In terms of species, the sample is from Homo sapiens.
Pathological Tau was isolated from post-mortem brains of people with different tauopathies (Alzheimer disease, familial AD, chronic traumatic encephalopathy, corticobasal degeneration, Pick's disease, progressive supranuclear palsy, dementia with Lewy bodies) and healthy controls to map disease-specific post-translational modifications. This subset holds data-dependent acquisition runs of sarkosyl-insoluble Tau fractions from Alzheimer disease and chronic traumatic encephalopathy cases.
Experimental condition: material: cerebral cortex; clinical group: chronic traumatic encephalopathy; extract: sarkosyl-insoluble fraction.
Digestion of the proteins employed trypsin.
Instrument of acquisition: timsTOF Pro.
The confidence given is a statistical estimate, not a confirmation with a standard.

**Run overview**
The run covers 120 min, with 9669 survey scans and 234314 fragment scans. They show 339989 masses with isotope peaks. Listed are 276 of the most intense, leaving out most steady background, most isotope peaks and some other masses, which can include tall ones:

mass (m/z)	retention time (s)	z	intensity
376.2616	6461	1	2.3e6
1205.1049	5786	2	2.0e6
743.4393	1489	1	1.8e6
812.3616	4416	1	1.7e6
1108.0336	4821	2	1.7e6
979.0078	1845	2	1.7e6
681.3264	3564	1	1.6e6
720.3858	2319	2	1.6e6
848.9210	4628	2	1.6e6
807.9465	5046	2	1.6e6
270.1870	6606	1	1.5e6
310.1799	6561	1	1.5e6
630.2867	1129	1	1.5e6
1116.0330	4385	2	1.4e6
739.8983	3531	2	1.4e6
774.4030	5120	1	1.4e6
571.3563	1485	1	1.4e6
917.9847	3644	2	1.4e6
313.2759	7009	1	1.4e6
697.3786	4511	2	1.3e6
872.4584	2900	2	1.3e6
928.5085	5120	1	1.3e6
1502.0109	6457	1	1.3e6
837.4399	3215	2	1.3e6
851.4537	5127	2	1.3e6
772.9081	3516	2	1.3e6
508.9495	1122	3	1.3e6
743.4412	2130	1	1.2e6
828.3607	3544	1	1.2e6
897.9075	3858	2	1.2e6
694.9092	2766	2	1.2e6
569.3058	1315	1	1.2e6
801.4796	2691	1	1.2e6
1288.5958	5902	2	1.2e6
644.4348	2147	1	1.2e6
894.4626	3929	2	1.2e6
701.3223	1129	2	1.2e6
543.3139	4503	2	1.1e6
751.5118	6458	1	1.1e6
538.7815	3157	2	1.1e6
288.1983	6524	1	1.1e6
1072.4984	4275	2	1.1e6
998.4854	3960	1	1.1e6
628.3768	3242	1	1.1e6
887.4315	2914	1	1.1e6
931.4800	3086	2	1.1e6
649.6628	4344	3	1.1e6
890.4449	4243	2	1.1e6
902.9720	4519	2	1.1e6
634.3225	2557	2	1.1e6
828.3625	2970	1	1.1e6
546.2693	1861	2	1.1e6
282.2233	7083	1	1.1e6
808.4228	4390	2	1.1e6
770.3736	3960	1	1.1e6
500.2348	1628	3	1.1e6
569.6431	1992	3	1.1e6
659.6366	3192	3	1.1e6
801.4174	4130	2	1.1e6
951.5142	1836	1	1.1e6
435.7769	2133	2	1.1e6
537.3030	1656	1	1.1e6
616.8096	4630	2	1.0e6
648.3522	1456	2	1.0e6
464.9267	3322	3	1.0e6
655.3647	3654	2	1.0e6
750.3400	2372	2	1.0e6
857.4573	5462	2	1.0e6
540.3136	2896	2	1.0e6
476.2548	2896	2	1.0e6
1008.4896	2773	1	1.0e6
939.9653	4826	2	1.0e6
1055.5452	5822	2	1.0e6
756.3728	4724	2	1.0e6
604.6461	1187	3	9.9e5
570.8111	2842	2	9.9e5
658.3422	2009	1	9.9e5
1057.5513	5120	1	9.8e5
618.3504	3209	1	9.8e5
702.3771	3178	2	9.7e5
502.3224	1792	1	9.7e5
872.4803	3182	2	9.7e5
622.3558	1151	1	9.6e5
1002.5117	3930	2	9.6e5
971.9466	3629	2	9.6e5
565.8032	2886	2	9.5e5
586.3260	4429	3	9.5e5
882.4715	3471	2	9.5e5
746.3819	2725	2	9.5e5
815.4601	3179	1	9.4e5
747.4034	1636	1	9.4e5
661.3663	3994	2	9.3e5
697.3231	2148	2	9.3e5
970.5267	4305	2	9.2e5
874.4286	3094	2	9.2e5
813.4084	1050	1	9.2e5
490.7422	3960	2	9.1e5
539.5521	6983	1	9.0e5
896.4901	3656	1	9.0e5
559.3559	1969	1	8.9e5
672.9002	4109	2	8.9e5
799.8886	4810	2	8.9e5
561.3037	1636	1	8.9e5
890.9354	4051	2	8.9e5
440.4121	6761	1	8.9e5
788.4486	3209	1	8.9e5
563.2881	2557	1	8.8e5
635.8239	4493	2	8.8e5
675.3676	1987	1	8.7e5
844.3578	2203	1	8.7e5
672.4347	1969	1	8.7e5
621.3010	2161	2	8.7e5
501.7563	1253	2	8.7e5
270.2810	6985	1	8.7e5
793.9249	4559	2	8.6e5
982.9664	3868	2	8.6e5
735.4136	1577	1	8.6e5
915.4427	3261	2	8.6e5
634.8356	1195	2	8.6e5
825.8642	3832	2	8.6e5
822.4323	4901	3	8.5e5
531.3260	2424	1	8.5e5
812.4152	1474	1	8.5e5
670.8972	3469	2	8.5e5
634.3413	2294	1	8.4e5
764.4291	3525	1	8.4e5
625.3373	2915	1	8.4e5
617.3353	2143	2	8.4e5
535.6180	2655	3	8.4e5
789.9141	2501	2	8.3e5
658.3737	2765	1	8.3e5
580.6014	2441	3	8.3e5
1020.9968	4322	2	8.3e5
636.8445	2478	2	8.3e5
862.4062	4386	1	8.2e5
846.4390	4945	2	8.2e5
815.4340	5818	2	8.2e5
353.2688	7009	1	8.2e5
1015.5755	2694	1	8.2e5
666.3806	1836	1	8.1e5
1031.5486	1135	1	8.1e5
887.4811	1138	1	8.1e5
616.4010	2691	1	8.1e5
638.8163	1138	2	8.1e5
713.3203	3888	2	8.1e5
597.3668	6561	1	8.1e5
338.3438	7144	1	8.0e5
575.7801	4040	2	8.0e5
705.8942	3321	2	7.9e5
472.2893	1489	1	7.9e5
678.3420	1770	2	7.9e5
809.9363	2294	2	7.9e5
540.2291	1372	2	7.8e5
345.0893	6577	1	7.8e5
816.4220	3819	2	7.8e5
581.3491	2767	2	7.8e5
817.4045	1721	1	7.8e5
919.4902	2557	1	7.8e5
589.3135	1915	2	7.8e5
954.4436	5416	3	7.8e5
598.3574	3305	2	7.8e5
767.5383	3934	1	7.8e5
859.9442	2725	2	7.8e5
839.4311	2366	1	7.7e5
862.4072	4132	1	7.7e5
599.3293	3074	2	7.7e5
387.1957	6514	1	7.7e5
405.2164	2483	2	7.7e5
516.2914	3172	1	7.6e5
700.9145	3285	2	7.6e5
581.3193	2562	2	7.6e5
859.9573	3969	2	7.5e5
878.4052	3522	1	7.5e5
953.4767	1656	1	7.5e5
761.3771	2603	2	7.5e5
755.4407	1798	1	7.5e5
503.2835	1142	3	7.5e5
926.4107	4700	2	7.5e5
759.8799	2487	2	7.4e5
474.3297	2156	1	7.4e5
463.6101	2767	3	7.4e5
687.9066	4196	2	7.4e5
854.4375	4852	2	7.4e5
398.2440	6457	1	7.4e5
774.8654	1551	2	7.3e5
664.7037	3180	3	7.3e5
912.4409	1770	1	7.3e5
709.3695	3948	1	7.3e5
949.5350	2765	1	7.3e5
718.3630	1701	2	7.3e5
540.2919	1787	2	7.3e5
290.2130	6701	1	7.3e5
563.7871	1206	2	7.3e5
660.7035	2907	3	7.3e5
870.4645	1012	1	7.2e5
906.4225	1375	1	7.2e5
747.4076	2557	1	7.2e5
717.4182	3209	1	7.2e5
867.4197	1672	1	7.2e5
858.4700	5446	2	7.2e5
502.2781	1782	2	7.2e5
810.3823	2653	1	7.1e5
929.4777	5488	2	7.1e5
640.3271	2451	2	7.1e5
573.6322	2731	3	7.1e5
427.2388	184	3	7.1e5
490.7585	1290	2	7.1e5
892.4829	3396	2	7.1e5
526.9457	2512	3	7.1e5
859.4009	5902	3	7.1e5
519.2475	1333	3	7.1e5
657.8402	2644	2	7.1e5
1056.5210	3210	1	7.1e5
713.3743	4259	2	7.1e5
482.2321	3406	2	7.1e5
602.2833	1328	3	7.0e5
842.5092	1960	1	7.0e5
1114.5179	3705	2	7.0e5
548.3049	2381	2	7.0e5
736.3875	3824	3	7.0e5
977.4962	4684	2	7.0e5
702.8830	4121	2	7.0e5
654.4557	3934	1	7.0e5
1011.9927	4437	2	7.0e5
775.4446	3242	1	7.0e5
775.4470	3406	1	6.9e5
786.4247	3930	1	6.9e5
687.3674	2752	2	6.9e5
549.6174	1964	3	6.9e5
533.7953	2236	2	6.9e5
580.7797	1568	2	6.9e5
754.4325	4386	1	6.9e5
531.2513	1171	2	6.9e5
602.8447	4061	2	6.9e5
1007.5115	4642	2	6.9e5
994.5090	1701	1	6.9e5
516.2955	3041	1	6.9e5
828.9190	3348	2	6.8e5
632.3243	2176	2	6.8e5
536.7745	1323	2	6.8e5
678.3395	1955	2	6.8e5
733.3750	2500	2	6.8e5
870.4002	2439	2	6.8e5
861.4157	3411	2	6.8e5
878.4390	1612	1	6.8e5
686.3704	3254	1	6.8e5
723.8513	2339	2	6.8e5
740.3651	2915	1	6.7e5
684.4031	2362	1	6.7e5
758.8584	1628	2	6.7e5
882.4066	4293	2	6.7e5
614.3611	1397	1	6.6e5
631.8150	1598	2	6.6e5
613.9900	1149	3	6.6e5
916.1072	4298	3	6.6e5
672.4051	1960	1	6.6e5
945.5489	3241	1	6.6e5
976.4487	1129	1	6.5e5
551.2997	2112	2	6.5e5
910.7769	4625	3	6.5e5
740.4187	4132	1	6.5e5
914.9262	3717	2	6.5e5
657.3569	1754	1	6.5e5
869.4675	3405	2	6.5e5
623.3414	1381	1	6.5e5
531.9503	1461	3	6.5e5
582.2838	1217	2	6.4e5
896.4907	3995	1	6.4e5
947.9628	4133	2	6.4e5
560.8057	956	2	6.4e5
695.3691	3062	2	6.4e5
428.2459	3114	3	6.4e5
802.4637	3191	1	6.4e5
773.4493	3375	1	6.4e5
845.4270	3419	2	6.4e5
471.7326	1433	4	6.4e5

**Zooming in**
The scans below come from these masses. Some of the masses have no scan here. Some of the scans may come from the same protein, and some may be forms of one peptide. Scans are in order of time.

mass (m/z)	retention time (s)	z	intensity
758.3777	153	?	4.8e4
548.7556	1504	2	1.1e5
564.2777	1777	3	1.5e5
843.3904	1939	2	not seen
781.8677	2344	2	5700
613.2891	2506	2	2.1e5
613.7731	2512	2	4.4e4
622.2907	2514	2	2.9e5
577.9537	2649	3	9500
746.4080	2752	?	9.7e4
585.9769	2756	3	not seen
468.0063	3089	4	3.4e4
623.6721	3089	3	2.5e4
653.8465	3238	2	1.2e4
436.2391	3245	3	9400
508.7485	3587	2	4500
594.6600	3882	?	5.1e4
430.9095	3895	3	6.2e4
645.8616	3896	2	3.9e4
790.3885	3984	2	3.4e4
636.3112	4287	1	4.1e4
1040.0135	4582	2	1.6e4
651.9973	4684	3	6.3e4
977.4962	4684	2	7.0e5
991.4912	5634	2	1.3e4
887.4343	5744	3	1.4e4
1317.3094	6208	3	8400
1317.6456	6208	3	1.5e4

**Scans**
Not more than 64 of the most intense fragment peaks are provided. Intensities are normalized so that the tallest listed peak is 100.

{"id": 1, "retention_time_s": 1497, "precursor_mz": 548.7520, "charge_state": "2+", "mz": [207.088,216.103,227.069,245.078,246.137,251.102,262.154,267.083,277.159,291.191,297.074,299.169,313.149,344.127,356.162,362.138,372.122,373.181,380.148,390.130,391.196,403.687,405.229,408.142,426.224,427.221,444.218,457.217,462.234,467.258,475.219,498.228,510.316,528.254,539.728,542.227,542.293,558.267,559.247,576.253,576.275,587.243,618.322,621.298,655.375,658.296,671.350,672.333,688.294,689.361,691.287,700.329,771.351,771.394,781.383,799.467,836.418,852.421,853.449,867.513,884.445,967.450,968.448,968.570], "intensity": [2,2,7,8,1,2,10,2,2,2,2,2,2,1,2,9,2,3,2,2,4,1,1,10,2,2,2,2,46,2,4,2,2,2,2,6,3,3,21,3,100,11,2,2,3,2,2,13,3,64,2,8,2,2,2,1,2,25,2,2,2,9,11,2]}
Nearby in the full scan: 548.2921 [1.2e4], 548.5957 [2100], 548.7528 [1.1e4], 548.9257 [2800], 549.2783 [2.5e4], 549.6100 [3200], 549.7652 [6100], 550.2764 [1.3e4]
Plausible peptides:
1. EDYLNAESR (0.99)
From: Septin-7 (SEPTIN7, Q16181)
Peak labels: y2 = 262.154 | y3 = 391.196 | y4 = 462.234 | y5 = 576.275 | y6 = 689.361 | y7 = 852.421 | y8 = 967.450 | b2 = 245.078 | b3 = 408.142 | y3-H2O = 373.181 | y4-H2O = 444.218 | y5-H2O = 558.267 | y5-NH3 = 559.247 | y6-H2O = 671.350 | y6-NH3 = 672.333 | y8-H2O++ = 475.219 | b2-H2O = 227.069 | b3-H2O = 390.130 | b6-H2O = 688.294 | a3 = 380.148 | y8 M+1 = 968.448

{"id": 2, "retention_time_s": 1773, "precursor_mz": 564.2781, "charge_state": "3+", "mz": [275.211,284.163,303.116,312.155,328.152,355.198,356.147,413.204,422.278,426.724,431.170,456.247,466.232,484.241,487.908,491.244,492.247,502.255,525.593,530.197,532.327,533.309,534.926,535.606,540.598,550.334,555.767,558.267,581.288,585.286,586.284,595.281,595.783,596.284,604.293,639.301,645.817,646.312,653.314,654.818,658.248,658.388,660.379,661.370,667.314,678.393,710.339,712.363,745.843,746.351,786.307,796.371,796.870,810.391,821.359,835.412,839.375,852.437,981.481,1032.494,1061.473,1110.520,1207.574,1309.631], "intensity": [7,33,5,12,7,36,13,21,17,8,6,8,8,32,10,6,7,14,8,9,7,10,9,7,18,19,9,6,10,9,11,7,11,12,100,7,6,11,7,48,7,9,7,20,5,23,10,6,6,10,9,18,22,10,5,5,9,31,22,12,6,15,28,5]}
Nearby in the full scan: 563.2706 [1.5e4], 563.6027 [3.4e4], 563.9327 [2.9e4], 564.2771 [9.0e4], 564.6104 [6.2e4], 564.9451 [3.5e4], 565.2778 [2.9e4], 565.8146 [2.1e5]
Plausible peptides:
1. ADT(-18.01)LTPEEC(+71.04)QQFKK (0.50)
2. AD(-18.01)TLTPEEC(+71.04)QQFKK (0.35)
3. ADTLT(-18.01)PEEC(+71.04)QQFKK (0.05)
From: Septin-7 (SEPTIN7, Q16181)
Peak labels for the leading candidate: y2 = 275.211 | y3 = 422.278 | y4 = 550.334 | y5 = 678.393 | y6 = 852.437 | y6++ = 426.724 | y7 = 981.481 | y7++ = 491.244 | y8 = 1110.520 | y8++ = 555.767 | y9 = 1207.574 | y9++ = 604.293 | y10++ = 654.818 | y12+++ = 502.255 | y13++ = 810.391 | y13+++ = 540.598 | b5 = 484.241 | b6 = 581.288 | b7 = 710.339 | b8 = 839.375 | y4-H2O = 532.327 | y4-NH3 = 533.309 | y5-NH3 = 661.370 | y6-NH3 = 835.412 | y9-H2O++ = 595.281 | y9-NH3++ = 595.783 | y10-H2O++ = 645.817 | y10-NH3++ = 646.312 | b5-H2O = 466.232 | b8-H2O = 821.359 | a5 = 456.247 | parent-H2O+++ = 558.267 | int DT(-18.01)L = 312.155 | int TPE = 328.152 | int PEE = 356.147 | int DT(-18.01)LT = 413.204 | int C(+71.04)QQ = 431.170 | int PEEC(+71.04)Q = 658.248 | int PEEC(+71.04)QQ = 786.307 | y9-NH3++ M+1 = 596.284

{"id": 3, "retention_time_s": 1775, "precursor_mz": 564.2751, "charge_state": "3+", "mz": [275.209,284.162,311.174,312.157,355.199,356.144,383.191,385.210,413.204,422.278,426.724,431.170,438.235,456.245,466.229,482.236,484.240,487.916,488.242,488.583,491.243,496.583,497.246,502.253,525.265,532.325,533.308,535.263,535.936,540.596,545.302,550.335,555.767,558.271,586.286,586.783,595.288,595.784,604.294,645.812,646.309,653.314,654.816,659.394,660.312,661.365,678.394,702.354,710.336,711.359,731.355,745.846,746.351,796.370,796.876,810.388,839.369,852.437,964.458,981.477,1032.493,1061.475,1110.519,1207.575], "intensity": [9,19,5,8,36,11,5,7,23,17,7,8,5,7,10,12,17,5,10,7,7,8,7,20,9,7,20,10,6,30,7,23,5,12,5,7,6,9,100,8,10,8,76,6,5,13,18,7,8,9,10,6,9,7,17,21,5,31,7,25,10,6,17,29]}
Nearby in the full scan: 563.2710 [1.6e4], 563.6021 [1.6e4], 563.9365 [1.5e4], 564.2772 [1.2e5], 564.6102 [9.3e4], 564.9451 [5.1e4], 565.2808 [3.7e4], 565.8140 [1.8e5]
Plausible peptides:
1. ADT(-18.01)LTPEEC(+71.04)QQFKK (0.45)
2. AD(-18.01)TLTPEEC(+71.04)QQFKK (0.30)
3. ADTLT(-18.01)PEEC(+71.04)QQFKK (0.15)
From: Septin-7 (SEPTIN7, Q16181)
Peak labels for the leading candidate: y2 = 275.209 | y3 = 422.278 | y4 = 550.335 | y5 = 678.394 | y6 = 852.437 | y6++ = 426.724 | y7 = 981.477 | y7++ = 491.243 | y8 = 1110.519 | y8++ = 555.767 | y9 = 1207.575 | y9++ = 604.294 | y10++ = 654.816 | y11++ = 711.359 | y12+++ = 502.253 | y13++ = 810.388 | y13+++ = 540.596 | b4 = 383.191 | b5 = 484.240 | b7 = 710.336 | b8 = 839.369 | y4-H2O = 532.325 | y4-NH3 = 533.308 | y5-NH3 = 661.365 | y7-NH3 = 964.458 | y7-H2O++ = 482.236 | y9-H2O++ = 595.288 | y9-NH3++ = 595.784 | y10-H2O++ = 645.812 | y10-NH3++ = 646.309 | y11-H2O++ = 702.354 | b5-H2O = 466.229 | a4 = 355.199 | a5 = 456.245 | parent-H2O+++ = 558.271 | int DT(-18.01)L = 312.157 | int PEE = 356.144 | int DT(-18.01)LT = 413.204 | int C(+71.04)QQ = 431.170

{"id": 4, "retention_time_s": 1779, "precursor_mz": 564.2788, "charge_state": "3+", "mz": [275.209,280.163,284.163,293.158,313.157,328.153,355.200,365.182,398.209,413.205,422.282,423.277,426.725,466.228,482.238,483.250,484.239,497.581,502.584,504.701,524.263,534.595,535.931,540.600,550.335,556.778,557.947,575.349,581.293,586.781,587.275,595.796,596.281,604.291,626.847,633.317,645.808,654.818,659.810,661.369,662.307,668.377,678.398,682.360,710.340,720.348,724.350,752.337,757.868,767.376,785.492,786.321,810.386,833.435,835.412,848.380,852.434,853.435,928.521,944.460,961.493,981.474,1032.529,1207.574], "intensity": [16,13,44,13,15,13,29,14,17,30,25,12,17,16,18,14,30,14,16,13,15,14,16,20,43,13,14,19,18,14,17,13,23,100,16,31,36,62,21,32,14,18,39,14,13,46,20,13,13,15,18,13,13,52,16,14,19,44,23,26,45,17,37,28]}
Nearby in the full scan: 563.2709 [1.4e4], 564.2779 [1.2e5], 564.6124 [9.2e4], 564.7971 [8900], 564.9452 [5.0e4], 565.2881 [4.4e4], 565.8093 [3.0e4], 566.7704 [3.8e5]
Plausible peptides:
1. ADT(-18.01)LTPEEC(+71.04)QQFKK (0.50)
2. AD(-18.01)TLTPEEC(+71.04)QQFKK (0.35)
3. ADTLT(-18.01)PEEC(+71.04)QQFKK (0.05)
From: Septin-7 (SEPTIN7, Q16181)
Peak labels for the leading candidate: y2 = 275.209 | y3 = 422.282 | y4 = 550.335 | y5 = 678.398 | y6 = 852.434 | y6++ = 426.725 | y7 = 981.474 | y9 = 1207.574 | y9++ = 604.291 | y10++ = 654.818 | y13++ = 810.386 | y13+++ = 540.600 | b5 = 484.239 | b6 = 581.293 | b7 = 710.340 | y5-NH3 = 661.369 | y6-NH3 = 835.412 | y7-H2O++ = 482.238 | y10-H2O++ = 645.808 | b4-H2O = 365.182 | b5-H2O = 466.228 | int TPE = 328.153 | int DT(-18.01)LT = 413.205

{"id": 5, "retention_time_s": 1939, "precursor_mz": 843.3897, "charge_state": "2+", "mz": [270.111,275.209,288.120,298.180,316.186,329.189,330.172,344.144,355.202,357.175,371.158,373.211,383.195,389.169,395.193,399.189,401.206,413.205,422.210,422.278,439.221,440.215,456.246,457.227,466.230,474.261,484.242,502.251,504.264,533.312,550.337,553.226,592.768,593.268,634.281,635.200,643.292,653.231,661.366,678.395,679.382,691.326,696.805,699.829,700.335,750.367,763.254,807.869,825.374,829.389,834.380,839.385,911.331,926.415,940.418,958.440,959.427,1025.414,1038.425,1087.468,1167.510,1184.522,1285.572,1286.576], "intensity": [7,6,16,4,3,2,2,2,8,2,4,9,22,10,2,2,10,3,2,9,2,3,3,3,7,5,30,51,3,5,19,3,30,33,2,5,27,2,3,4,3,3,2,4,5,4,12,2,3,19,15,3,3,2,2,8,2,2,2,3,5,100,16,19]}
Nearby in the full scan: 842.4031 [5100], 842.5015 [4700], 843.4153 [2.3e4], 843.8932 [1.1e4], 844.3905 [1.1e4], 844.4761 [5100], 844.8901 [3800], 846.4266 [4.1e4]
Plausible peptides:
1. ADTLTPEEC(+47.98)QQFKK (0.90)
From: Septin-7 (SEPTIN7, Q16181)
Peak labels: y2 = 275.209 | y3 = 422.278 | y4 = 550.337 | y5 = 678.395 | y6 = 829.389 | y7 = 958.440 | y8 = 1087.468 | y9 = 1184.522 | y9++ = 592.768 | y10 = 1285.572 | y10++ = 643.292 | y11++ = 699.829 | y12++ = 750.367 | y13++ = 807.869 | b3 = 288.120 | b4 = 401.206 | b5 = 502.251 | y4-NH3 = 533.312 | y5-NH3 = 661.366 | y7-H2O = 940.418 | y9-NH3 = 1167.510 | y10-H2O++ = 634.281 | y11-NH3++ = 691.326 | b3-H2O = 270.111 | b4-H2O = 383.195 | b5-H2O = 484.242 | b8-H2O = 839.385 | a4 = 373.211 | a5 = 474.261 | parent-H2O++ = 834.380 | int TLT = 316.186 | int PEEC(+47.98)Q = 635.200 | int PEEC(+47.98)QQ = 763.254 | y9++ M+1 = 593.268 | y11++ M+1 = 700.335 | y10 M+1 = 1286.576

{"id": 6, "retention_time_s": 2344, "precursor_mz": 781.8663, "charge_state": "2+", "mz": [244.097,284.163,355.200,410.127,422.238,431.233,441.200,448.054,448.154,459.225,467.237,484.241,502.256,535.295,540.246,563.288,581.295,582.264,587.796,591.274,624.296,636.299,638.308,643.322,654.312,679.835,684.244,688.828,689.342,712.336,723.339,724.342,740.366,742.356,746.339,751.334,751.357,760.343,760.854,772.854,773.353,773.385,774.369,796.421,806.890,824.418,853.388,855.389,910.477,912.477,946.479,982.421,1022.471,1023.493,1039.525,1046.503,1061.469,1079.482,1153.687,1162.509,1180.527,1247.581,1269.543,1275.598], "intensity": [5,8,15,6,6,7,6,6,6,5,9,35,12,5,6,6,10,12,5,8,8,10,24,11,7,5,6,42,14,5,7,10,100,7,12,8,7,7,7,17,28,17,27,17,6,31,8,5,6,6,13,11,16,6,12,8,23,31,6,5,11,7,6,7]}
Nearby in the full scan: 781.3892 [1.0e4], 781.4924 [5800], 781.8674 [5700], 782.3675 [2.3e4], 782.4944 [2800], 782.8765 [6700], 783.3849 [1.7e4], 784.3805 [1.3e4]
Plausible peptides:
1. ADTLT(-18.01)PEEC(+71.04)QQFK (0.40)
2. ADT(-18.01)LTPEEC(+71.04)QQFK (0.30)
3. AD(-18.01)TLTPEEC(+71.04)QQFK (0.10)
4. other (0.20)
From: Septin-7 (SEPTIN7, Q16181)
Peak labels for the leading candidate: y3 = 422.238 | y5 = 724.342 | y6 = 853.388 | y7 = 982.421 | y8 = 1079.482 | y8++ = 540.246 | y9 = 1162.509 | y10 = 1275.598 | y10++ = 638.308 | y11++ = 688.828 | y12++ = 746.339 | b5 = 484.241 | b6 = 581.295 | b11 = 1269.543 | y8-H2O = 1061.469 | y11-H2O++ = 679.835 | b6-H2O = 563.288 | parent-H2O++ = 772.854 | parent-NH3++ = 773.353

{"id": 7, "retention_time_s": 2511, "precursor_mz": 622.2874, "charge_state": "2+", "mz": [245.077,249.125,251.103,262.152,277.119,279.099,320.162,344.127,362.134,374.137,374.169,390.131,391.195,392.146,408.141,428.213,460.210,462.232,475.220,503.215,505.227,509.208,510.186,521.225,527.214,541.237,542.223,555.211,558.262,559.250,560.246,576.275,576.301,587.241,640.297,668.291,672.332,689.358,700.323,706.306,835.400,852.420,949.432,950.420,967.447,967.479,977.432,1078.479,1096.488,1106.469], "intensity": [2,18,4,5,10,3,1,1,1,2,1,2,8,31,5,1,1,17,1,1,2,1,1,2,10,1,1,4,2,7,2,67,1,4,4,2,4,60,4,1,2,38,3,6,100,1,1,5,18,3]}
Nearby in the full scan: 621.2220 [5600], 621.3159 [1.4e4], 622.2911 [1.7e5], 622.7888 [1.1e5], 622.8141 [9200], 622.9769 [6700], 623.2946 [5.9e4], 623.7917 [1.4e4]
Relative to scan 1, this peptide measures about 147.07 Da heavier. Recurring here: scan 1's y2, y3, y4, y5, y6, y7 and y8. Shifted by that mass: scan 1's b2 to 392.146 (b3 here), b3 to 555.211 (b4 here).
Plausible peptides:
1. FEDYLNAESR (0.99)
From: Septin-7 (SEPTIN7, Q16181)
Peak labels: y2 = 262.152 | y3 = 391.195 | y4 = 462.232 | y5 = 576.275 | y6 = 689.358 | y7 = 852.420 | y8 = 967.447 | y9 = 1096.488 | b2 = 277.119 | b3 = 392.146 | b4 = 555.211 | b5 = 668.291 | y3-NH3 = 374.169 | y5-H2O = 558.262 | y5-NH3 = 559.250 | y6-NH3 = 672.332 | y7-NH3 = 835.400 | y8-H2O = 949.432 | y8-NH3 = 950.420 | y8-H2O++ = 475.220 | y9-H2O = 1078.479 | b3-H2O = 374.137 | a2 = 249.125 | a4 = 527.214 | a5 = 640.297 | int ED = 245.077 | int DY-CO = 251.103 | int DY = 279.099 | int EDY-H2O = 390.131 | int EDY = 408.141 | int LNAE = 428.213 | int EDYL = 521.225

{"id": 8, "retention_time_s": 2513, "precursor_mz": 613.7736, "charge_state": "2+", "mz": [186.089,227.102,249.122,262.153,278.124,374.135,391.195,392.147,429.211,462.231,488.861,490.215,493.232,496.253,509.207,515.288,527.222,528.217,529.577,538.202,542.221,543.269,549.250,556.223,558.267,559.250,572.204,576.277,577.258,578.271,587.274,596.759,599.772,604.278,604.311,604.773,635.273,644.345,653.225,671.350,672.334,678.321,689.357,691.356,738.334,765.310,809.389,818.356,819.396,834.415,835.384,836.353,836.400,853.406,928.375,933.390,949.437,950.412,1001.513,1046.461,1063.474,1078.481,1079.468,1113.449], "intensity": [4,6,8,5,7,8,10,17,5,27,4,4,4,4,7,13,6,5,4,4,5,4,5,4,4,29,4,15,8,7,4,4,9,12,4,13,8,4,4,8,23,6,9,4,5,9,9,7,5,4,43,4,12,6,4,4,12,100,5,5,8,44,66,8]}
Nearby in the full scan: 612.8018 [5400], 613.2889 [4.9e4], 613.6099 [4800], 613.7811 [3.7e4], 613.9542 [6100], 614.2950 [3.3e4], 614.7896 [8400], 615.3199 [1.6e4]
Plausible peptides: none found

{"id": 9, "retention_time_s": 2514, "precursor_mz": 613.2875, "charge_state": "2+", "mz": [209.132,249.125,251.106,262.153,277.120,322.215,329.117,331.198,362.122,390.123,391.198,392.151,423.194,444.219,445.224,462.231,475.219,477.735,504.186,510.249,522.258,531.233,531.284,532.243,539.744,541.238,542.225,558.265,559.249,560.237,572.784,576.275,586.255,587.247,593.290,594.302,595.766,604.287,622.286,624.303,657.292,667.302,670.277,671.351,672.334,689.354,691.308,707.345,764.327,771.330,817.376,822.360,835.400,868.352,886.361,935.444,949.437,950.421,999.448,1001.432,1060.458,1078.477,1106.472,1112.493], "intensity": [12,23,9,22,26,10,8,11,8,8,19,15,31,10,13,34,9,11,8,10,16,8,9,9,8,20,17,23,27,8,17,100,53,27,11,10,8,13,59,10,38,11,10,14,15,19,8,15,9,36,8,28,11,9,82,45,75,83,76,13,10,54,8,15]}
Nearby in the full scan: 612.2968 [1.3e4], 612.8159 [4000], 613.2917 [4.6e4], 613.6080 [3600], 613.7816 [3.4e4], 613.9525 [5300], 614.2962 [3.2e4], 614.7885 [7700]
Against scan 7, the neutral mass is about 18.00 Da lighter. Shared peaks include that scan's b2, y2, y3, y4, y5 and y6. Shifted by that mass: that scan's y8 to 949.437, y9 to 1078.477.
Plausible peptides:
1. FED(-18.01)YLNAESR (0.80)
2. other (0.20)
From: Septin-7 (SEPTIN7, Q16181), if the peptide is right
Peak labels: y2 = 262.153 | y3 = 391.198 | y4 = 462.231 | y5 = 576.275 | y6 = 689.354 | y8 = 949.437 | y8++ = 475.219 | y9 = 1078.477 | y9++ = 539.744 | b2 = 277.120 | b6 = 764.327 | y4-H2O = 444.219 | y5-H2O = 558.265 | y5-NH3 = 559.249 | y6-H2O = 671.351 | y6-NH3 = 672.334 | y7-NH3 = 835.400 | y9-H2O = 1060.458 | y9-NH3++ = 531.233 | a2 = 249.125

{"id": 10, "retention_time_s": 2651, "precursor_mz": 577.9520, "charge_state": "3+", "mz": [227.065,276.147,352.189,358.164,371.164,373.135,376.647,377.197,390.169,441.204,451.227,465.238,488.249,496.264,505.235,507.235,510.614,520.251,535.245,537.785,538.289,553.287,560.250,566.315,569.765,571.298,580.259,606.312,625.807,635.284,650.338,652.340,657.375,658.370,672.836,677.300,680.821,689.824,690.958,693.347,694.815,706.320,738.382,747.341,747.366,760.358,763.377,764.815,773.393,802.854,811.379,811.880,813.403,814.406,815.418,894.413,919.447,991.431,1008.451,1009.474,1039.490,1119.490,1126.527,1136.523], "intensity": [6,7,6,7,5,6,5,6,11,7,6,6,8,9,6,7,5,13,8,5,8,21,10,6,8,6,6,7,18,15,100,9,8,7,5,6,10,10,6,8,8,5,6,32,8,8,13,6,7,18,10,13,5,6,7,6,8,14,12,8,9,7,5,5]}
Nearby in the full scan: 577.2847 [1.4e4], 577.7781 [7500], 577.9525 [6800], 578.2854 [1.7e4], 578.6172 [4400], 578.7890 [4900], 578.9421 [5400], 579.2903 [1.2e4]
Plausible peptides:
1. LTDLYSPEYPGPSHR (0.90)
From: Septin-7 (SEPTIN7, Q16181)
Peak labels: y4 = 496.264 | y5 = 553.287 | y6 = 650.338 | y7 = 813.403 | y9 = 1039.490 | y9++ = 520.251 | y10 = 1126.527 | b5 = 606.312 | b6 = 693.347 | b8 = 919.447 | int PEY = 390.169

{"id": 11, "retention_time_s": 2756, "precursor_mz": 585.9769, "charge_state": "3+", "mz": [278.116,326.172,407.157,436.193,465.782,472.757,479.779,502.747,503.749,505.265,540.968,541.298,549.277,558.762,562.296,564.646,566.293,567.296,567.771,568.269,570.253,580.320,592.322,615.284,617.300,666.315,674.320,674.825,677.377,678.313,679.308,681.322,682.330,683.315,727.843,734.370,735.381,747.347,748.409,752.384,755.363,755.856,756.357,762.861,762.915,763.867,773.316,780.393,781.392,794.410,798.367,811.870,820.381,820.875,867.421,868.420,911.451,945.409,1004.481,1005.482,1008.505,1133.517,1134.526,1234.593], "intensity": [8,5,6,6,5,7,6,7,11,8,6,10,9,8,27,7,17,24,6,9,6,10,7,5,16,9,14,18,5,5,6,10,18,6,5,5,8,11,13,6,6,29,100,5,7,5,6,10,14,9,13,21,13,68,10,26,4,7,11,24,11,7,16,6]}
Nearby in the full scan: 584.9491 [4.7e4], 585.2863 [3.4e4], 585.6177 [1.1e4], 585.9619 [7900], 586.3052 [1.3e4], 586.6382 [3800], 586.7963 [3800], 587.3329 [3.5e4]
Plausible peptides:
1. APSGHGLKPLDIEFM(+15.99)K (0.80)
2. other (0.20)
From: Septin-7 (SEPTIN7, Q16181), if the peptide is right
Peak labels: y4 = 570.253 | y6 = 798.367 | y7 = 911.451 | y8 = 1008.505 | y14++ = 794.410 | y15+++ = 562.296 | b8 = 748.409 | b10++ = 479.779 | y5-NH3 = 666.315 | y6-CH4SO = 734.370

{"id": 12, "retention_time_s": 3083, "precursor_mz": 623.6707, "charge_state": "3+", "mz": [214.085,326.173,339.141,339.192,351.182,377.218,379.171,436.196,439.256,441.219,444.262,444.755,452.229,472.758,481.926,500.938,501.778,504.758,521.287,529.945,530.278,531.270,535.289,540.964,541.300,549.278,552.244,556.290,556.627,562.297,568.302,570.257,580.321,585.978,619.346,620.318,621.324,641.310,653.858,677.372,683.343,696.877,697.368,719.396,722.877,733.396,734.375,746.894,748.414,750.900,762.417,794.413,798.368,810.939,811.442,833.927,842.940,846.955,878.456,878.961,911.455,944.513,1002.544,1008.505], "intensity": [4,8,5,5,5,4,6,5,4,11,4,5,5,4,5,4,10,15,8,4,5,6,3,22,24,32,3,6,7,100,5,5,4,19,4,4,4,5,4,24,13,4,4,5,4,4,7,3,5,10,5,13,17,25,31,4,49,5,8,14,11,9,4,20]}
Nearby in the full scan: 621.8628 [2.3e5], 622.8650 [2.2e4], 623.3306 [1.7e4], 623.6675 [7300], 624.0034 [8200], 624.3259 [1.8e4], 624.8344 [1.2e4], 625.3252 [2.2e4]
Plausible peptides:
1. IAPSGHGLKPLDIEFM(+15.99)K (0.99)
From: Septin-7 (SEPTIN7, Q16181)
Peak labels: y3 = 441.219 | y4 = 570.257 | y5 = 683.343 | y6 = 798.368 | y7 = 911.455 | y8 = 1008.505 | y8++ = 504.758 | y11++ = 653.858 | y13++ = 750.900 | y14++ = 794.413 | y14+++ = 529.945 | y15++ = 842.940 | y15+++ = 562.297 | y16++ = 878.456 | y16+++ = 585.978 | b7 = 620.318 | b8 = 733.396 | y3-CH4SO = 377.218 | y4-H2O = 552.244 | y5-CH4SO = 619.346 | y6-CH4SO = 734.375 | y8-CH4SO = 944.513 | y8-CH4SO++ = 472.758 | y14-CH4SO++ = 762.417 | y15-CH4SO++ = 810.939 | y15-H2O++ = 833.927 | int PLD = 326.173 | int SGHG = 339.141 | int PSGH = 379.171 | int PSGHG = 436.196 | int PLDI = 439.256 | int PSGHGL = 549.278 | int PLDIE = 568.302 | y14+++ M+1 = 530.278 | y15-CH4SO++ M+1 = 811.442 | y16++ M+1 = 878.961

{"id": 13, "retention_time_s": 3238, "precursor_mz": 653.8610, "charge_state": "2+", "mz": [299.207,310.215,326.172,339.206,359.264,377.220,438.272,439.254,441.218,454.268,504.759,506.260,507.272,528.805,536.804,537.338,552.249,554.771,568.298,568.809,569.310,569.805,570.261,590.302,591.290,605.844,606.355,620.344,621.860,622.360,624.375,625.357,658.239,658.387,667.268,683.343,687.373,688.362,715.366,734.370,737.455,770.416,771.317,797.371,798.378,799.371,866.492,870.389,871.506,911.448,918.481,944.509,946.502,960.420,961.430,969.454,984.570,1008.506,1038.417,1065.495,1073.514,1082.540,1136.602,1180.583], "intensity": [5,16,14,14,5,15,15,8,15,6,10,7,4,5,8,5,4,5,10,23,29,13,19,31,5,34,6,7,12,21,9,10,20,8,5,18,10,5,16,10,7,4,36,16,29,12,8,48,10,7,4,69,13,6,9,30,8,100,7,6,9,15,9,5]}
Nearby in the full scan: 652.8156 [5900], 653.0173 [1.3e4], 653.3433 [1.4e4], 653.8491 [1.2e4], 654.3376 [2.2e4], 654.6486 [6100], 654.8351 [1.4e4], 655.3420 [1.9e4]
Relative to scan 12, this peptide measures about 562.28 Da lighter. Shared peaks include that scan's y3, y4, y5, y6, y7, y8 and y8++.
Plausible peptides:
1. GLKPLDIEFM(+15.99)K (0.99)
From: Septin-7 (SEPTIN7, Q16181)
Peak labels: y3 = 441.218 | y4 = 570.261 | y5 = 683.343 | y6 = 798.378 | y7 = 911.448 | y8 = 1008.506 | y8++ = 504.759 | y9 = 1136.602 | y9++ = 568.809 | y10++ = 625.357 | b3 = 299.207 | b6 = 624.375 | b7 = 737.455 | b8 = 866.492 | y3-CH4SO = 377.220 | y4-CH4SO = 506.260 | y4-H2O = 552.249 | y6-CH4SO = 734.370 | y8-CH4SO = 944.509 | y9-CH4SO++ = 536.804 | b6-H2O = 606.355 | parent-CH4SO++ = 621.860 | int PLD = 326.172 | int PLDI = 439.254 | int KPLD = 454.268 | int PLDIE = 568.298 | int PLDIEF = 715.366 | y9++ M+1 = 569.310

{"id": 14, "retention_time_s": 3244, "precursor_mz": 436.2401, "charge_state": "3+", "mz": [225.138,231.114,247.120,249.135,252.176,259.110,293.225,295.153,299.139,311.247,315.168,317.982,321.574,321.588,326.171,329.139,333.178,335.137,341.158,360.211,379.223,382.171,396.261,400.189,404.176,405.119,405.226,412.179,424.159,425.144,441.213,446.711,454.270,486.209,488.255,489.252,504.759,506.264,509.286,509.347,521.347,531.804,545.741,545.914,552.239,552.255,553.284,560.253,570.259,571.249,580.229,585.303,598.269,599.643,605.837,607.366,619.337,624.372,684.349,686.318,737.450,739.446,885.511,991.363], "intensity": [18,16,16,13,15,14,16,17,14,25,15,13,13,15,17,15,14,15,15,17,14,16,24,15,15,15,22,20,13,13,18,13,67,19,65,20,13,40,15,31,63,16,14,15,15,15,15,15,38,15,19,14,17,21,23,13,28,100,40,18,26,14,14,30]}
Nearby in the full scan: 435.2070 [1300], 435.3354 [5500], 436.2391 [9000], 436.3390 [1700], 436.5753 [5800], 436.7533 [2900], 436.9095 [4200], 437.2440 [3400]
Same neutral mass as scan 13, at another charge and at about the same time. Shared peaks include that scan's b6, b7, y3, y4 and y8++.
Plausible peptides:
1. GLKPLDIEFM(+15.99)K (0.99)
From: Septin-7 (SEPTIN7, Q16181)
Peak labels: y3 = 441.213 | y4 = 570.259 | y8++ = 504.759 | b4 = 396.261 | b5 = 509.347 | b6 = 624.372 | b7 = 737.450 | y4-CH4SO = 506.264 | y4-H2O = 552.255

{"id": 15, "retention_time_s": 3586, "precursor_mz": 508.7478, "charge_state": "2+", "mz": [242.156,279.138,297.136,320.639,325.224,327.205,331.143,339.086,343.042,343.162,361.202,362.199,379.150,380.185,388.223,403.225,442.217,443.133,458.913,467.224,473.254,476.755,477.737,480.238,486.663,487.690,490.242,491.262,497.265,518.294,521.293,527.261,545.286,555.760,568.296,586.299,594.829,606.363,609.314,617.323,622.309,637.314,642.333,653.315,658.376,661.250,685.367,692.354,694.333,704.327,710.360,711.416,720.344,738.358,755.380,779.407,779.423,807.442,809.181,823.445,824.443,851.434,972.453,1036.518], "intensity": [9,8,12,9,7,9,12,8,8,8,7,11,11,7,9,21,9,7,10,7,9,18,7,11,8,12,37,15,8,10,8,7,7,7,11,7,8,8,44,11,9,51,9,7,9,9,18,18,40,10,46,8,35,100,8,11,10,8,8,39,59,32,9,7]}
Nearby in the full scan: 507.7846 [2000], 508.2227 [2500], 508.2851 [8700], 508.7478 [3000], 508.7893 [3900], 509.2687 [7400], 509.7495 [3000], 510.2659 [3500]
Plausible peptides:
1. RGFEFTLM(+15.99) (0.98)
From: Septin-7 (SEPTIN7, Q16181)
Peak labels: y2 = 279.138 | y3 = 380.185 | y4 = 527.261 | b3 = 361.202 | b4 = 490.242 | b5 = 637.314 | b6 = 738.358 | b7 = 851.434 | b6-H2O = 720.344 | a5 = 609.314 | a6 = 710.360 | a7 = 823.445

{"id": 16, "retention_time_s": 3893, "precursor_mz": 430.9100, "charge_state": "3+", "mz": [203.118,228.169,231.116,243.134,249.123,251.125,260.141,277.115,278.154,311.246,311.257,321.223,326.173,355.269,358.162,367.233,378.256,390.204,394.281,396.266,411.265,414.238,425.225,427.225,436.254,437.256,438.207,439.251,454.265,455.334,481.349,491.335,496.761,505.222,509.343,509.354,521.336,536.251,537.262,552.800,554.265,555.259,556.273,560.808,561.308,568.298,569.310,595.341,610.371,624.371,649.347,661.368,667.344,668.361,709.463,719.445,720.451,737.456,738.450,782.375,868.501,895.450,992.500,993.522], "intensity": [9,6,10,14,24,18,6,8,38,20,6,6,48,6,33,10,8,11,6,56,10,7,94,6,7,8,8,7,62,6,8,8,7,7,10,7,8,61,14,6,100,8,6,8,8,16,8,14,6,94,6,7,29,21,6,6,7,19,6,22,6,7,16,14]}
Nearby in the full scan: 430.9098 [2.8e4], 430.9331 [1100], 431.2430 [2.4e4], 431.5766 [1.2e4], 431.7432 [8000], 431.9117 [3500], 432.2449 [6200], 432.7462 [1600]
Against scan 14, the neutral mass is about 15.99 Da lighter. Recurring here: scan 14's b4, b5, b6 and b7. Shifted by that mass, divided by the ion's charge: that scan's y3 to 425.225, y4 to 554.265, y8++ to 496.761.
Plausible peptides:
1. GLKPLDIEFMK (0.99)
From: Septin-7 (SEPTIN7, Q16181)
Peak labels: y2 = 278.154 | y3 = 425.225 | y4 = 554.265 | y5 = 667.344 | y6 = 782.375 | y7 = 895.450 | y8++ = 496.761 | y9++ = 560.808 | b4 = 396.266 | b5 = 509.343 | b6 = 624.371 | b7 = 737.456 | y2-H2O = 260.141 | y4-H2O = 536.251 | b5-H2O = 491.335 | b7-H2O = 719.445 | a5 = 481.349 | a7 = 709.463 | int IE = 243.134 | int PLD = 326.173 | int DIE = 358.162 | int IEF = 390.204 | int KPLD = 454.265 | int PLDIE = 568.298 | y9++ M+1 = 561.308

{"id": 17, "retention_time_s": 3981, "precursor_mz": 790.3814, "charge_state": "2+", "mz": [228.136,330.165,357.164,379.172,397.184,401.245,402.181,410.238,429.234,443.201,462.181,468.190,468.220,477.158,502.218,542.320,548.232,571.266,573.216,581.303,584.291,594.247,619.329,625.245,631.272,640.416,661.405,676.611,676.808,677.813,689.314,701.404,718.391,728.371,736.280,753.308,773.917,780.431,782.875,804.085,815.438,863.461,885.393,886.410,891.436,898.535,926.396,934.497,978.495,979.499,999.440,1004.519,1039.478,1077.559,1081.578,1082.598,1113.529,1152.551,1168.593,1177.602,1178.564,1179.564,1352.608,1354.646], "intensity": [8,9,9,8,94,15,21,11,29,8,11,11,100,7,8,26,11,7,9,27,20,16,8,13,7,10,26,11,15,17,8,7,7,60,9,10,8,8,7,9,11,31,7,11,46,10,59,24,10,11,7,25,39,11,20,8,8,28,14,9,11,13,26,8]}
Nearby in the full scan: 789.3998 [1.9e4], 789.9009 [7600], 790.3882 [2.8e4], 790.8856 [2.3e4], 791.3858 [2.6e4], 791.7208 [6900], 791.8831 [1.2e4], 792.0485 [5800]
Plausible peptides:
1. VQC(+71.04)C(+71.04)LYFIAPSGH (0.99)
From: Septin-7 (SEPTIN7, Q16181)
Peak labels: y4 = 397.184 | y5 = 468.220 | y6 = 581.303 | y7 = 728.371 | y8 = 891.436 | y9 = 1004.519 | y10 = 1178.564 | y11 = 1352.608 | y11++ = 676.808 | b2 = 228.136 | b3 = 402.181 | b5 = 689.314 | b7 = 999.440 | y4-H2O = 379.172 | int C(+71.04)C(+71.04)L = 462.181 | int QC(+71.04)C(+71.04) = 477.158 | int C(+71.04)C(+71.04)LY = 625.245 | y10 M+1 = 1179.564

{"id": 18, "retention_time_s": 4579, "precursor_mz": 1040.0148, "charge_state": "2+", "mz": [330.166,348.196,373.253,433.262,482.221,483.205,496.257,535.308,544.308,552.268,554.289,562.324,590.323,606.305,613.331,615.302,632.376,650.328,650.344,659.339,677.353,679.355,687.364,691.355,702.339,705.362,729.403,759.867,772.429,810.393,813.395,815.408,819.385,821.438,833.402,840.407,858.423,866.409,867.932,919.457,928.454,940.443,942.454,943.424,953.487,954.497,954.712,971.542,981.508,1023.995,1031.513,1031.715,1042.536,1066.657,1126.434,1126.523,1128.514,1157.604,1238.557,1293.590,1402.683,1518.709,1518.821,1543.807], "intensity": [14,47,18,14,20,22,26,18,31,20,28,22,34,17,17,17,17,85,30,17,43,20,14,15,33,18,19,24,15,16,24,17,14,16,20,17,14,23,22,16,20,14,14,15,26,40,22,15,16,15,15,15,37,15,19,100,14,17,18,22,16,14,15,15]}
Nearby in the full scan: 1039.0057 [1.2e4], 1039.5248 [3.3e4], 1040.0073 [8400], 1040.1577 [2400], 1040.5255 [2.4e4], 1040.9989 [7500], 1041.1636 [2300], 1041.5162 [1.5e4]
Relative to scan 10, this peptide measures about 347.18 Da heavier. The peaks in common include that scan's y4, y6, y7 and y10. Moved by the same mass: that scan's b5 to 953.487 (b8 here).
Plausible peptides:
1. SLFLTDLYSPEYPGPSHR (0.90)
From: Septin-7 (SEPTIN7, Q16181)
Peak labels: y4 = 496.257 | y6 = 650.344 | y7 = 813.395 | y8 = 942.454 | y10 = 1126.523 | y12 = 1402.683 | y15++ = 866.409 | b3 = 348.196 | b5 = 562.324 | b6 = 677.353 | b8 = 953.487 | b5-H2O = 544.308 | b6-H2O = 659.339 | b7-H2O = 772.429 | parent-NH3++ = 1031.513 | int LTD = 330.166

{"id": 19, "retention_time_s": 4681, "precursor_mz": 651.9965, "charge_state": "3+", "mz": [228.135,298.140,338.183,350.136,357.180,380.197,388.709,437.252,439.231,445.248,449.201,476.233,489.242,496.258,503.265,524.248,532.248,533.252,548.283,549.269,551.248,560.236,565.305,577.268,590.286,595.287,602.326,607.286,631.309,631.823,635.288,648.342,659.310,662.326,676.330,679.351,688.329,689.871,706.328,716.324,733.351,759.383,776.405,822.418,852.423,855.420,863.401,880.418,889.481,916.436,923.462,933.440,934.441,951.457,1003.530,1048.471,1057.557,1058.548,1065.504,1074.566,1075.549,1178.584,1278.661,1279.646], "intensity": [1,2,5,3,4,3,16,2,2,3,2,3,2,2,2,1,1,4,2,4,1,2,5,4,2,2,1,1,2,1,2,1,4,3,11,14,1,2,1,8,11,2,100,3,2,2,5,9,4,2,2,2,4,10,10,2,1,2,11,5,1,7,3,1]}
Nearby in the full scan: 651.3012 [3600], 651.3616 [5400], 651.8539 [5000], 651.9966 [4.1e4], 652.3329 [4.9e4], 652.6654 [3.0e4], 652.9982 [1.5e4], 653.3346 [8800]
Plausible peptides:
1. NLEGYVGFANLPNQVYR (0.99)
From: Septin-7 (SEPTIN7, Q16181)
Peak labels: y2 = 338.183 | y3 = 437.252 | y4 = 565.305 | y5 = 679.351 | y6 = 776.405 | y6++ = 388.709 | y7 = 889.481 | y7++ = 445.248 | y8 = 1003.530 | y9 = 1074.566 | y11 = 1278.661 | b2 = 228.135 | b3 = 357.180 | b5 = 577.268 | b6 = 676.330 | b7 = 733.351 | b8 = 880.418 | b9 = 951.457 | b10 = 1065.504 | b11 = 1178.584 | y4-NH3 = 548.283 | y5-NH3 = 662.326 | y6-NH3 = 759.383 | y6-NH3++ = 380.197 | y9-NH3 = 1057.557 | y15-NH3++ = 855.420 | b5-NH3 = 560.236 | b6-NH3 = 659.310 | b7-NH3 = 716.324 | b8-NH3 = 863.401 | b9-H2O = 933.440 | b9-NH3 = 934.441 | b10-NH3 = 1048.471 | a5 = 549.269 | a8 = 852.423 | a9 = 923.462 | int EGY = 350.136 | int NLPN = 439.231 | int EGYV = 449.201

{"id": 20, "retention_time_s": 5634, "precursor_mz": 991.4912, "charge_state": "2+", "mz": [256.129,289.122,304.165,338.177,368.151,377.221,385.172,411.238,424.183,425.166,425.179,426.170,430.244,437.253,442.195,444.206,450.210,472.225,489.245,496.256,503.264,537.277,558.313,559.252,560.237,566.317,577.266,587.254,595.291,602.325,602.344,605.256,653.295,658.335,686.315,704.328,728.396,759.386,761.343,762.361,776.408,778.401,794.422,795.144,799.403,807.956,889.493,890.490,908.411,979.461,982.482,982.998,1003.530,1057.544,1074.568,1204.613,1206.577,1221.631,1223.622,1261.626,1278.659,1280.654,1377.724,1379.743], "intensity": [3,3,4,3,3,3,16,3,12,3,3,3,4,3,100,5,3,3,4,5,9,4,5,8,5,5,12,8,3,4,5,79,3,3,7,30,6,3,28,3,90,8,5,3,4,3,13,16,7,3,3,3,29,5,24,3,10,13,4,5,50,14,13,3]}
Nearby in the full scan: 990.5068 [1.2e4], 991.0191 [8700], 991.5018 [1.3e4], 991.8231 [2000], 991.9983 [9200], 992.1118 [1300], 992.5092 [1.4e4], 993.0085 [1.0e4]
Against scan 19, this peptide measures about 28.00 Da heavier. Shared peaks include that scan's y2, y3, y6, y7, y8, y9 and y11. Shifted by that mass: that scan's b2 to 256.129, b3 to 385.172, b5 to 605.256, b6 to 704.328, b7 to 761.343.
Plausible peptides:
1. (+27.99)-NLEGYVGFANLPNQVYR (0.90)
From: Septin-7 (SEPTIN7, Q16181)
Peak labels: y2 = 338.177 | y3 = 437.253 | y6 = 776.408 | y7 = 889.493 | y8 = 1003.530 | y9 = 1074.568 | y10 = 1221.631 | y11 = 1278.659 | y12 = 1377.724 | y14++ = 799.403 | b2 = 256.129 | b3 = 385.172 | b4 = 442.195 | b5 = 605.256 | b6 = 704.328 | b7 = 761.343 | b8 = 908.411 | b9 = 979.461 | b11 = 1206.577 | y6-NH3 = 759.386 | y9-NH3 = 1057.544 | y10-NH3 = 1204.613 | y11-NH3 = 1261.626 | b3-NH3 = 368.151 | b4-H2O = 424.183 | b4-NH3 = 425.166 | b5-H2O = 587.254 | b6-H2O = 686.315 | parent-H2O++ = 982.482 | parent-NH3++ = 982.998 | int VGF = 304.165

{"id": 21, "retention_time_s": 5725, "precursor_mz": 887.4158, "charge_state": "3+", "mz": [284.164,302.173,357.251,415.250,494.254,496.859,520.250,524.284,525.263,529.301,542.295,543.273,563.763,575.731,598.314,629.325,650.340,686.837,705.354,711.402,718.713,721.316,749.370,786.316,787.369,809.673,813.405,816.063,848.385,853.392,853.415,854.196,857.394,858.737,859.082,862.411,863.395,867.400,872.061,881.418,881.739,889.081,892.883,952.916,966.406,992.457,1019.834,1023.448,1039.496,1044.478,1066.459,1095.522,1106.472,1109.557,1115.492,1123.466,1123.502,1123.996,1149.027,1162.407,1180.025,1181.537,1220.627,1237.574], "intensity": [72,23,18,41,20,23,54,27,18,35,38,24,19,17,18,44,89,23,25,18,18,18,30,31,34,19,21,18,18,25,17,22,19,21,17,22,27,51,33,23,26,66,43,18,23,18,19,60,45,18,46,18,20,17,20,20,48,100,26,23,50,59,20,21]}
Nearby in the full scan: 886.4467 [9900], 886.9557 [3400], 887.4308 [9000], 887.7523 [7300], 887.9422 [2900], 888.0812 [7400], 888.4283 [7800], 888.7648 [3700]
Plausible peptides:
1. STLINSLFLTDLYSPEYPGPSHR, carrying an iron(III) ion in place of three protons (+52.911 Da) at an undetermined site (0.40)
2. other (0.60)
From: Septin-7 (SEPTIN7, Q16181), if the peptide is right
Peak labels: y6 = 650.340 | y7 = 813.405 | y9 = 1039.496 | y9++ = 520.250 | y10++ = 563.763 | y15++ = 892.883 | y16++ = 966.406 | y18++ = 1066.459 | y19++ = 1123.502 | y20++ = 1180.025 | b3 = 302.173 | b4 = 415.250 | b5 = 529.301 | b3-H2O = 284.164 | b6-H2O = 598.314 | b7-H2O = 711.402 | parent-H2O+++ = 881.418 | parent-NH3+++ = 881.739 | y19++ M+1 = 1123.996

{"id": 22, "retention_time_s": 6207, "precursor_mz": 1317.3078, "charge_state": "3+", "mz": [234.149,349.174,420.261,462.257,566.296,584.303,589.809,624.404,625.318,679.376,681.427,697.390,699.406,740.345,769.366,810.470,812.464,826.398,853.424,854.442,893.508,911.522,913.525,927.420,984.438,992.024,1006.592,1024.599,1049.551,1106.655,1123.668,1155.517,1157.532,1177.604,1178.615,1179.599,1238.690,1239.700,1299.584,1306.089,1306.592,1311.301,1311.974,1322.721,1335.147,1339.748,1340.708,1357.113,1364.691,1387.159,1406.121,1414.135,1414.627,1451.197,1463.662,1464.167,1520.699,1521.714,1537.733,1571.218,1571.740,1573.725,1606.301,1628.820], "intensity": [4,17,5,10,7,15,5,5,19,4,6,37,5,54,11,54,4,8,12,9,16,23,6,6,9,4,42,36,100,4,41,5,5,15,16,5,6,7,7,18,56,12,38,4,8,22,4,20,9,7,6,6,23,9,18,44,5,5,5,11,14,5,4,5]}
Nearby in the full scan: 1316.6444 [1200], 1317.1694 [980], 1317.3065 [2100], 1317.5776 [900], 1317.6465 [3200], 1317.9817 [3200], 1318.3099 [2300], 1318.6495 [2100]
Plausible peptides:
1. EGGVQLLLTIVDTPGFGDAVDNSNC(+71.04)WQPVIDYIDSK (0.98)
From: Septin-7 (SEPTIN7, Q16181)
Peak labels: y2 = 234.149 | y3 = 349.174 | y4 = 462.257 | y5 = 625.318 | y6 = 740.345 | y7 = 853.424 | y9 = 1049.551 | y10 = 1177.604 | y12 = 1537.733 | y12++ = 769.366 | y13++ = 826.398 | y16++ = 984.438 | y20++ = 1155.517 | y23++ = 1306.089 | y25++ = 1414.135 | y26++ = 1463.662 | b6 = 584.303 | b7 = 697.390 | b8 = 810.470 | b9 = 911.522 | b10 = 1024.599 | b11 = 1123.668 | b12 = 1238.690 | b13 = 1339.748 | y12-NH3 = 1520.699 | b6-H2O = 566.296 | b7-H2O = 679.376 | b9-H2O = 893.508 | b10-H2O = 1006.592 | b11-NH3 = 1106.655 | b13-NH3 = 1322.721 | parent-H2O+++ = 1311.301 | y10 M+1 = 1178.615 | b12 M+1 = 1239.700 | y23++ M+1 = 1306.592 | y26++ M+1 = 1464.167 | y12-NH3 M+1 = 1521.714

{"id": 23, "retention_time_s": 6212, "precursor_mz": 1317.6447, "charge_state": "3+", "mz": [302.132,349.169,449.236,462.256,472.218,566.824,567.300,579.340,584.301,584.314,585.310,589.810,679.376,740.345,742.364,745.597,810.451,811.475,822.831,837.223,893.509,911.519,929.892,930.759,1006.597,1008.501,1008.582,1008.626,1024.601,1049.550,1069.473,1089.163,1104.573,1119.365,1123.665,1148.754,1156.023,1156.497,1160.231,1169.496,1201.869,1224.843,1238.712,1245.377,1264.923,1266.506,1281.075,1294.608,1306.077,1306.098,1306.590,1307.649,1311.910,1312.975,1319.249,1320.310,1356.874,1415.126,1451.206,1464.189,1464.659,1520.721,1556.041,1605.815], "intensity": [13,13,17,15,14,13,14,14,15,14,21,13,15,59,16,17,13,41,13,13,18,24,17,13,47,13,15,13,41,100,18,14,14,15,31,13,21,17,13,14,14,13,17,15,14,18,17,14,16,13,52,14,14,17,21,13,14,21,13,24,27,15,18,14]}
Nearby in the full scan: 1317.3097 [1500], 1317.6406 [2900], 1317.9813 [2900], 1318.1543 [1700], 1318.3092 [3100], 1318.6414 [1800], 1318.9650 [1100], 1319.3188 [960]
Plausible peptides:
1. EGGVQLLLTIVDTPGFGDAVDN(+0.98)SNC(+71.04)WQPVIDYIDSK (0.40)
2. EGGVQLLLTIVDTPGFGDAVDNSN(+0.98)C(+71.04)WQPVIDYIDSK (0.30)
3. EGGVQLLLTIVDTPGFGDAVDNSNC(+71.04)WQ(+0.98)PVIDYIDSK (0.10)
4. EGGVQLLLTIVDTPGFGDAVDNSNC(+71.04)WQPVIDYIDSK as its M+1 isotope (0.10)
From: Septin-7 (SEPTIN7, Q16181)
Peak labels for the leading candidate: y3 = 349.169 | y4 = 462.256 | y6 = 740.345 | y9 = 1049.550 | y20++ = 1156.023 | y23++ = 1306.590 | y27++ = 1520.721 | b6 = 584.301 | b9 = 911.519 | b10 = 1024.601 | b11 = 1123.665 | b12 = 1238.712 | b7-H2O = 679.376 | b9-H2O = 893.509 | b10-H2O = 1006.597

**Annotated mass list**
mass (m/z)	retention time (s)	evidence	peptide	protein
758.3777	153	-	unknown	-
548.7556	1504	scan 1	EDYLNAESR	SEPTIN7
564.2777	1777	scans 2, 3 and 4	ADT(-18.01)LTPEEC(+71.04)QQFKK (site uncertain)	SEPTIN7
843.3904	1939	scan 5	ADTLTPEEC(+47.98)QQFKK	SEPTIN7
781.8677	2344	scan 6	ADTLT(-18.01)PEEC(+71.04)QQFK (site uncertain)	SEPTIN7
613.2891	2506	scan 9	FED(-18.01)YLNAESR (uncertain)	SEPTIN7, if the peptide is right
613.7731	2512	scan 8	unknown	-
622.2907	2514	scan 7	FEDYLNAESR	SEPTIN7
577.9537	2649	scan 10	LTDLYSPEYPGPSHR	SEPTIN7
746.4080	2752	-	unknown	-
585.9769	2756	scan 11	APSGHGLKPLDIEFM(+15.99)K (uncertain)	SEPTIN7, if the peptide is right
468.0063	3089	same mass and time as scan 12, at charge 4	IAPSGHGLKPLDIEFM(+15.99)K	SEPTIN7
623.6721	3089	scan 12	IAPSGHGLKPLDIEFM(+15.99)K	SEPTIN7
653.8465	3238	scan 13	GLKPLDIEFM(+15.99)K	SEPTIN7
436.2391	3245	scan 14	GLKPLDIEFM(+15.99)K	SEPTIN7
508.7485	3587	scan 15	RGFEFTLM(+15.99)	SEPTIN7
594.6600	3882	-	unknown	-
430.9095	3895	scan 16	GLKPLDIEFMK	SEPTIN7
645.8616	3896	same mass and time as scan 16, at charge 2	GLKPLDIEFMK	SEPTIN7
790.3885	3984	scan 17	VQC(+71.04)C(+71.04)LYFIAPSGH	SEPTIN7
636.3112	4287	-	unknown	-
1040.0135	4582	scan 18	SLFLTDLYSPEYPGPSHR	SEPTIN7
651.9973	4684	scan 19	NLEGYVGFANLPNQVYR	SEPTIN7
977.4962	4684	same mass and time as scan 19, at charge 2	NLEGYVGFANLPNQVYR	SEPTIN7
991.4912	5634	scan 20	(+27.99)-NLEGYVGFANLPNQVYR	SEPTIN7
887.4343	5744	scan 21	STLINSLFLTDLYSPEYPGPSHR plus an iron(III) ion in place of three protons (+52.911 Da), site not determined (only a guess)	SEPTIN7, if the peptide is right
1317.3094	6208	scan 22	EGGVQLLLTIVDTPGFGDAVDNSNC(+71.04)WQPVIDYIDSK	SEPTIN7
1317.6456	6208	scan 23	EGGVQLLLTIVDTPGFGDAVDN(+0.98)SNC(+71.04)WQPVIDYIDSK (modification uncertain)	SEPTIN7

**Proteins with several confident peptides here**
- Scans 1, 2, 3, 4, 5, 6, 7, 10, 12, 13, 14, 15, 16, 17, 18, 19, 20, 22 and 23: 12 peptides of Septin-7 (SEPTIN7, Q16181). These scans cover residues 26-42, 47-54, 69-86, 102-147, 158-181 and 196-209 of its 437 residues. Scans 9, 11 and 21 may belong here too.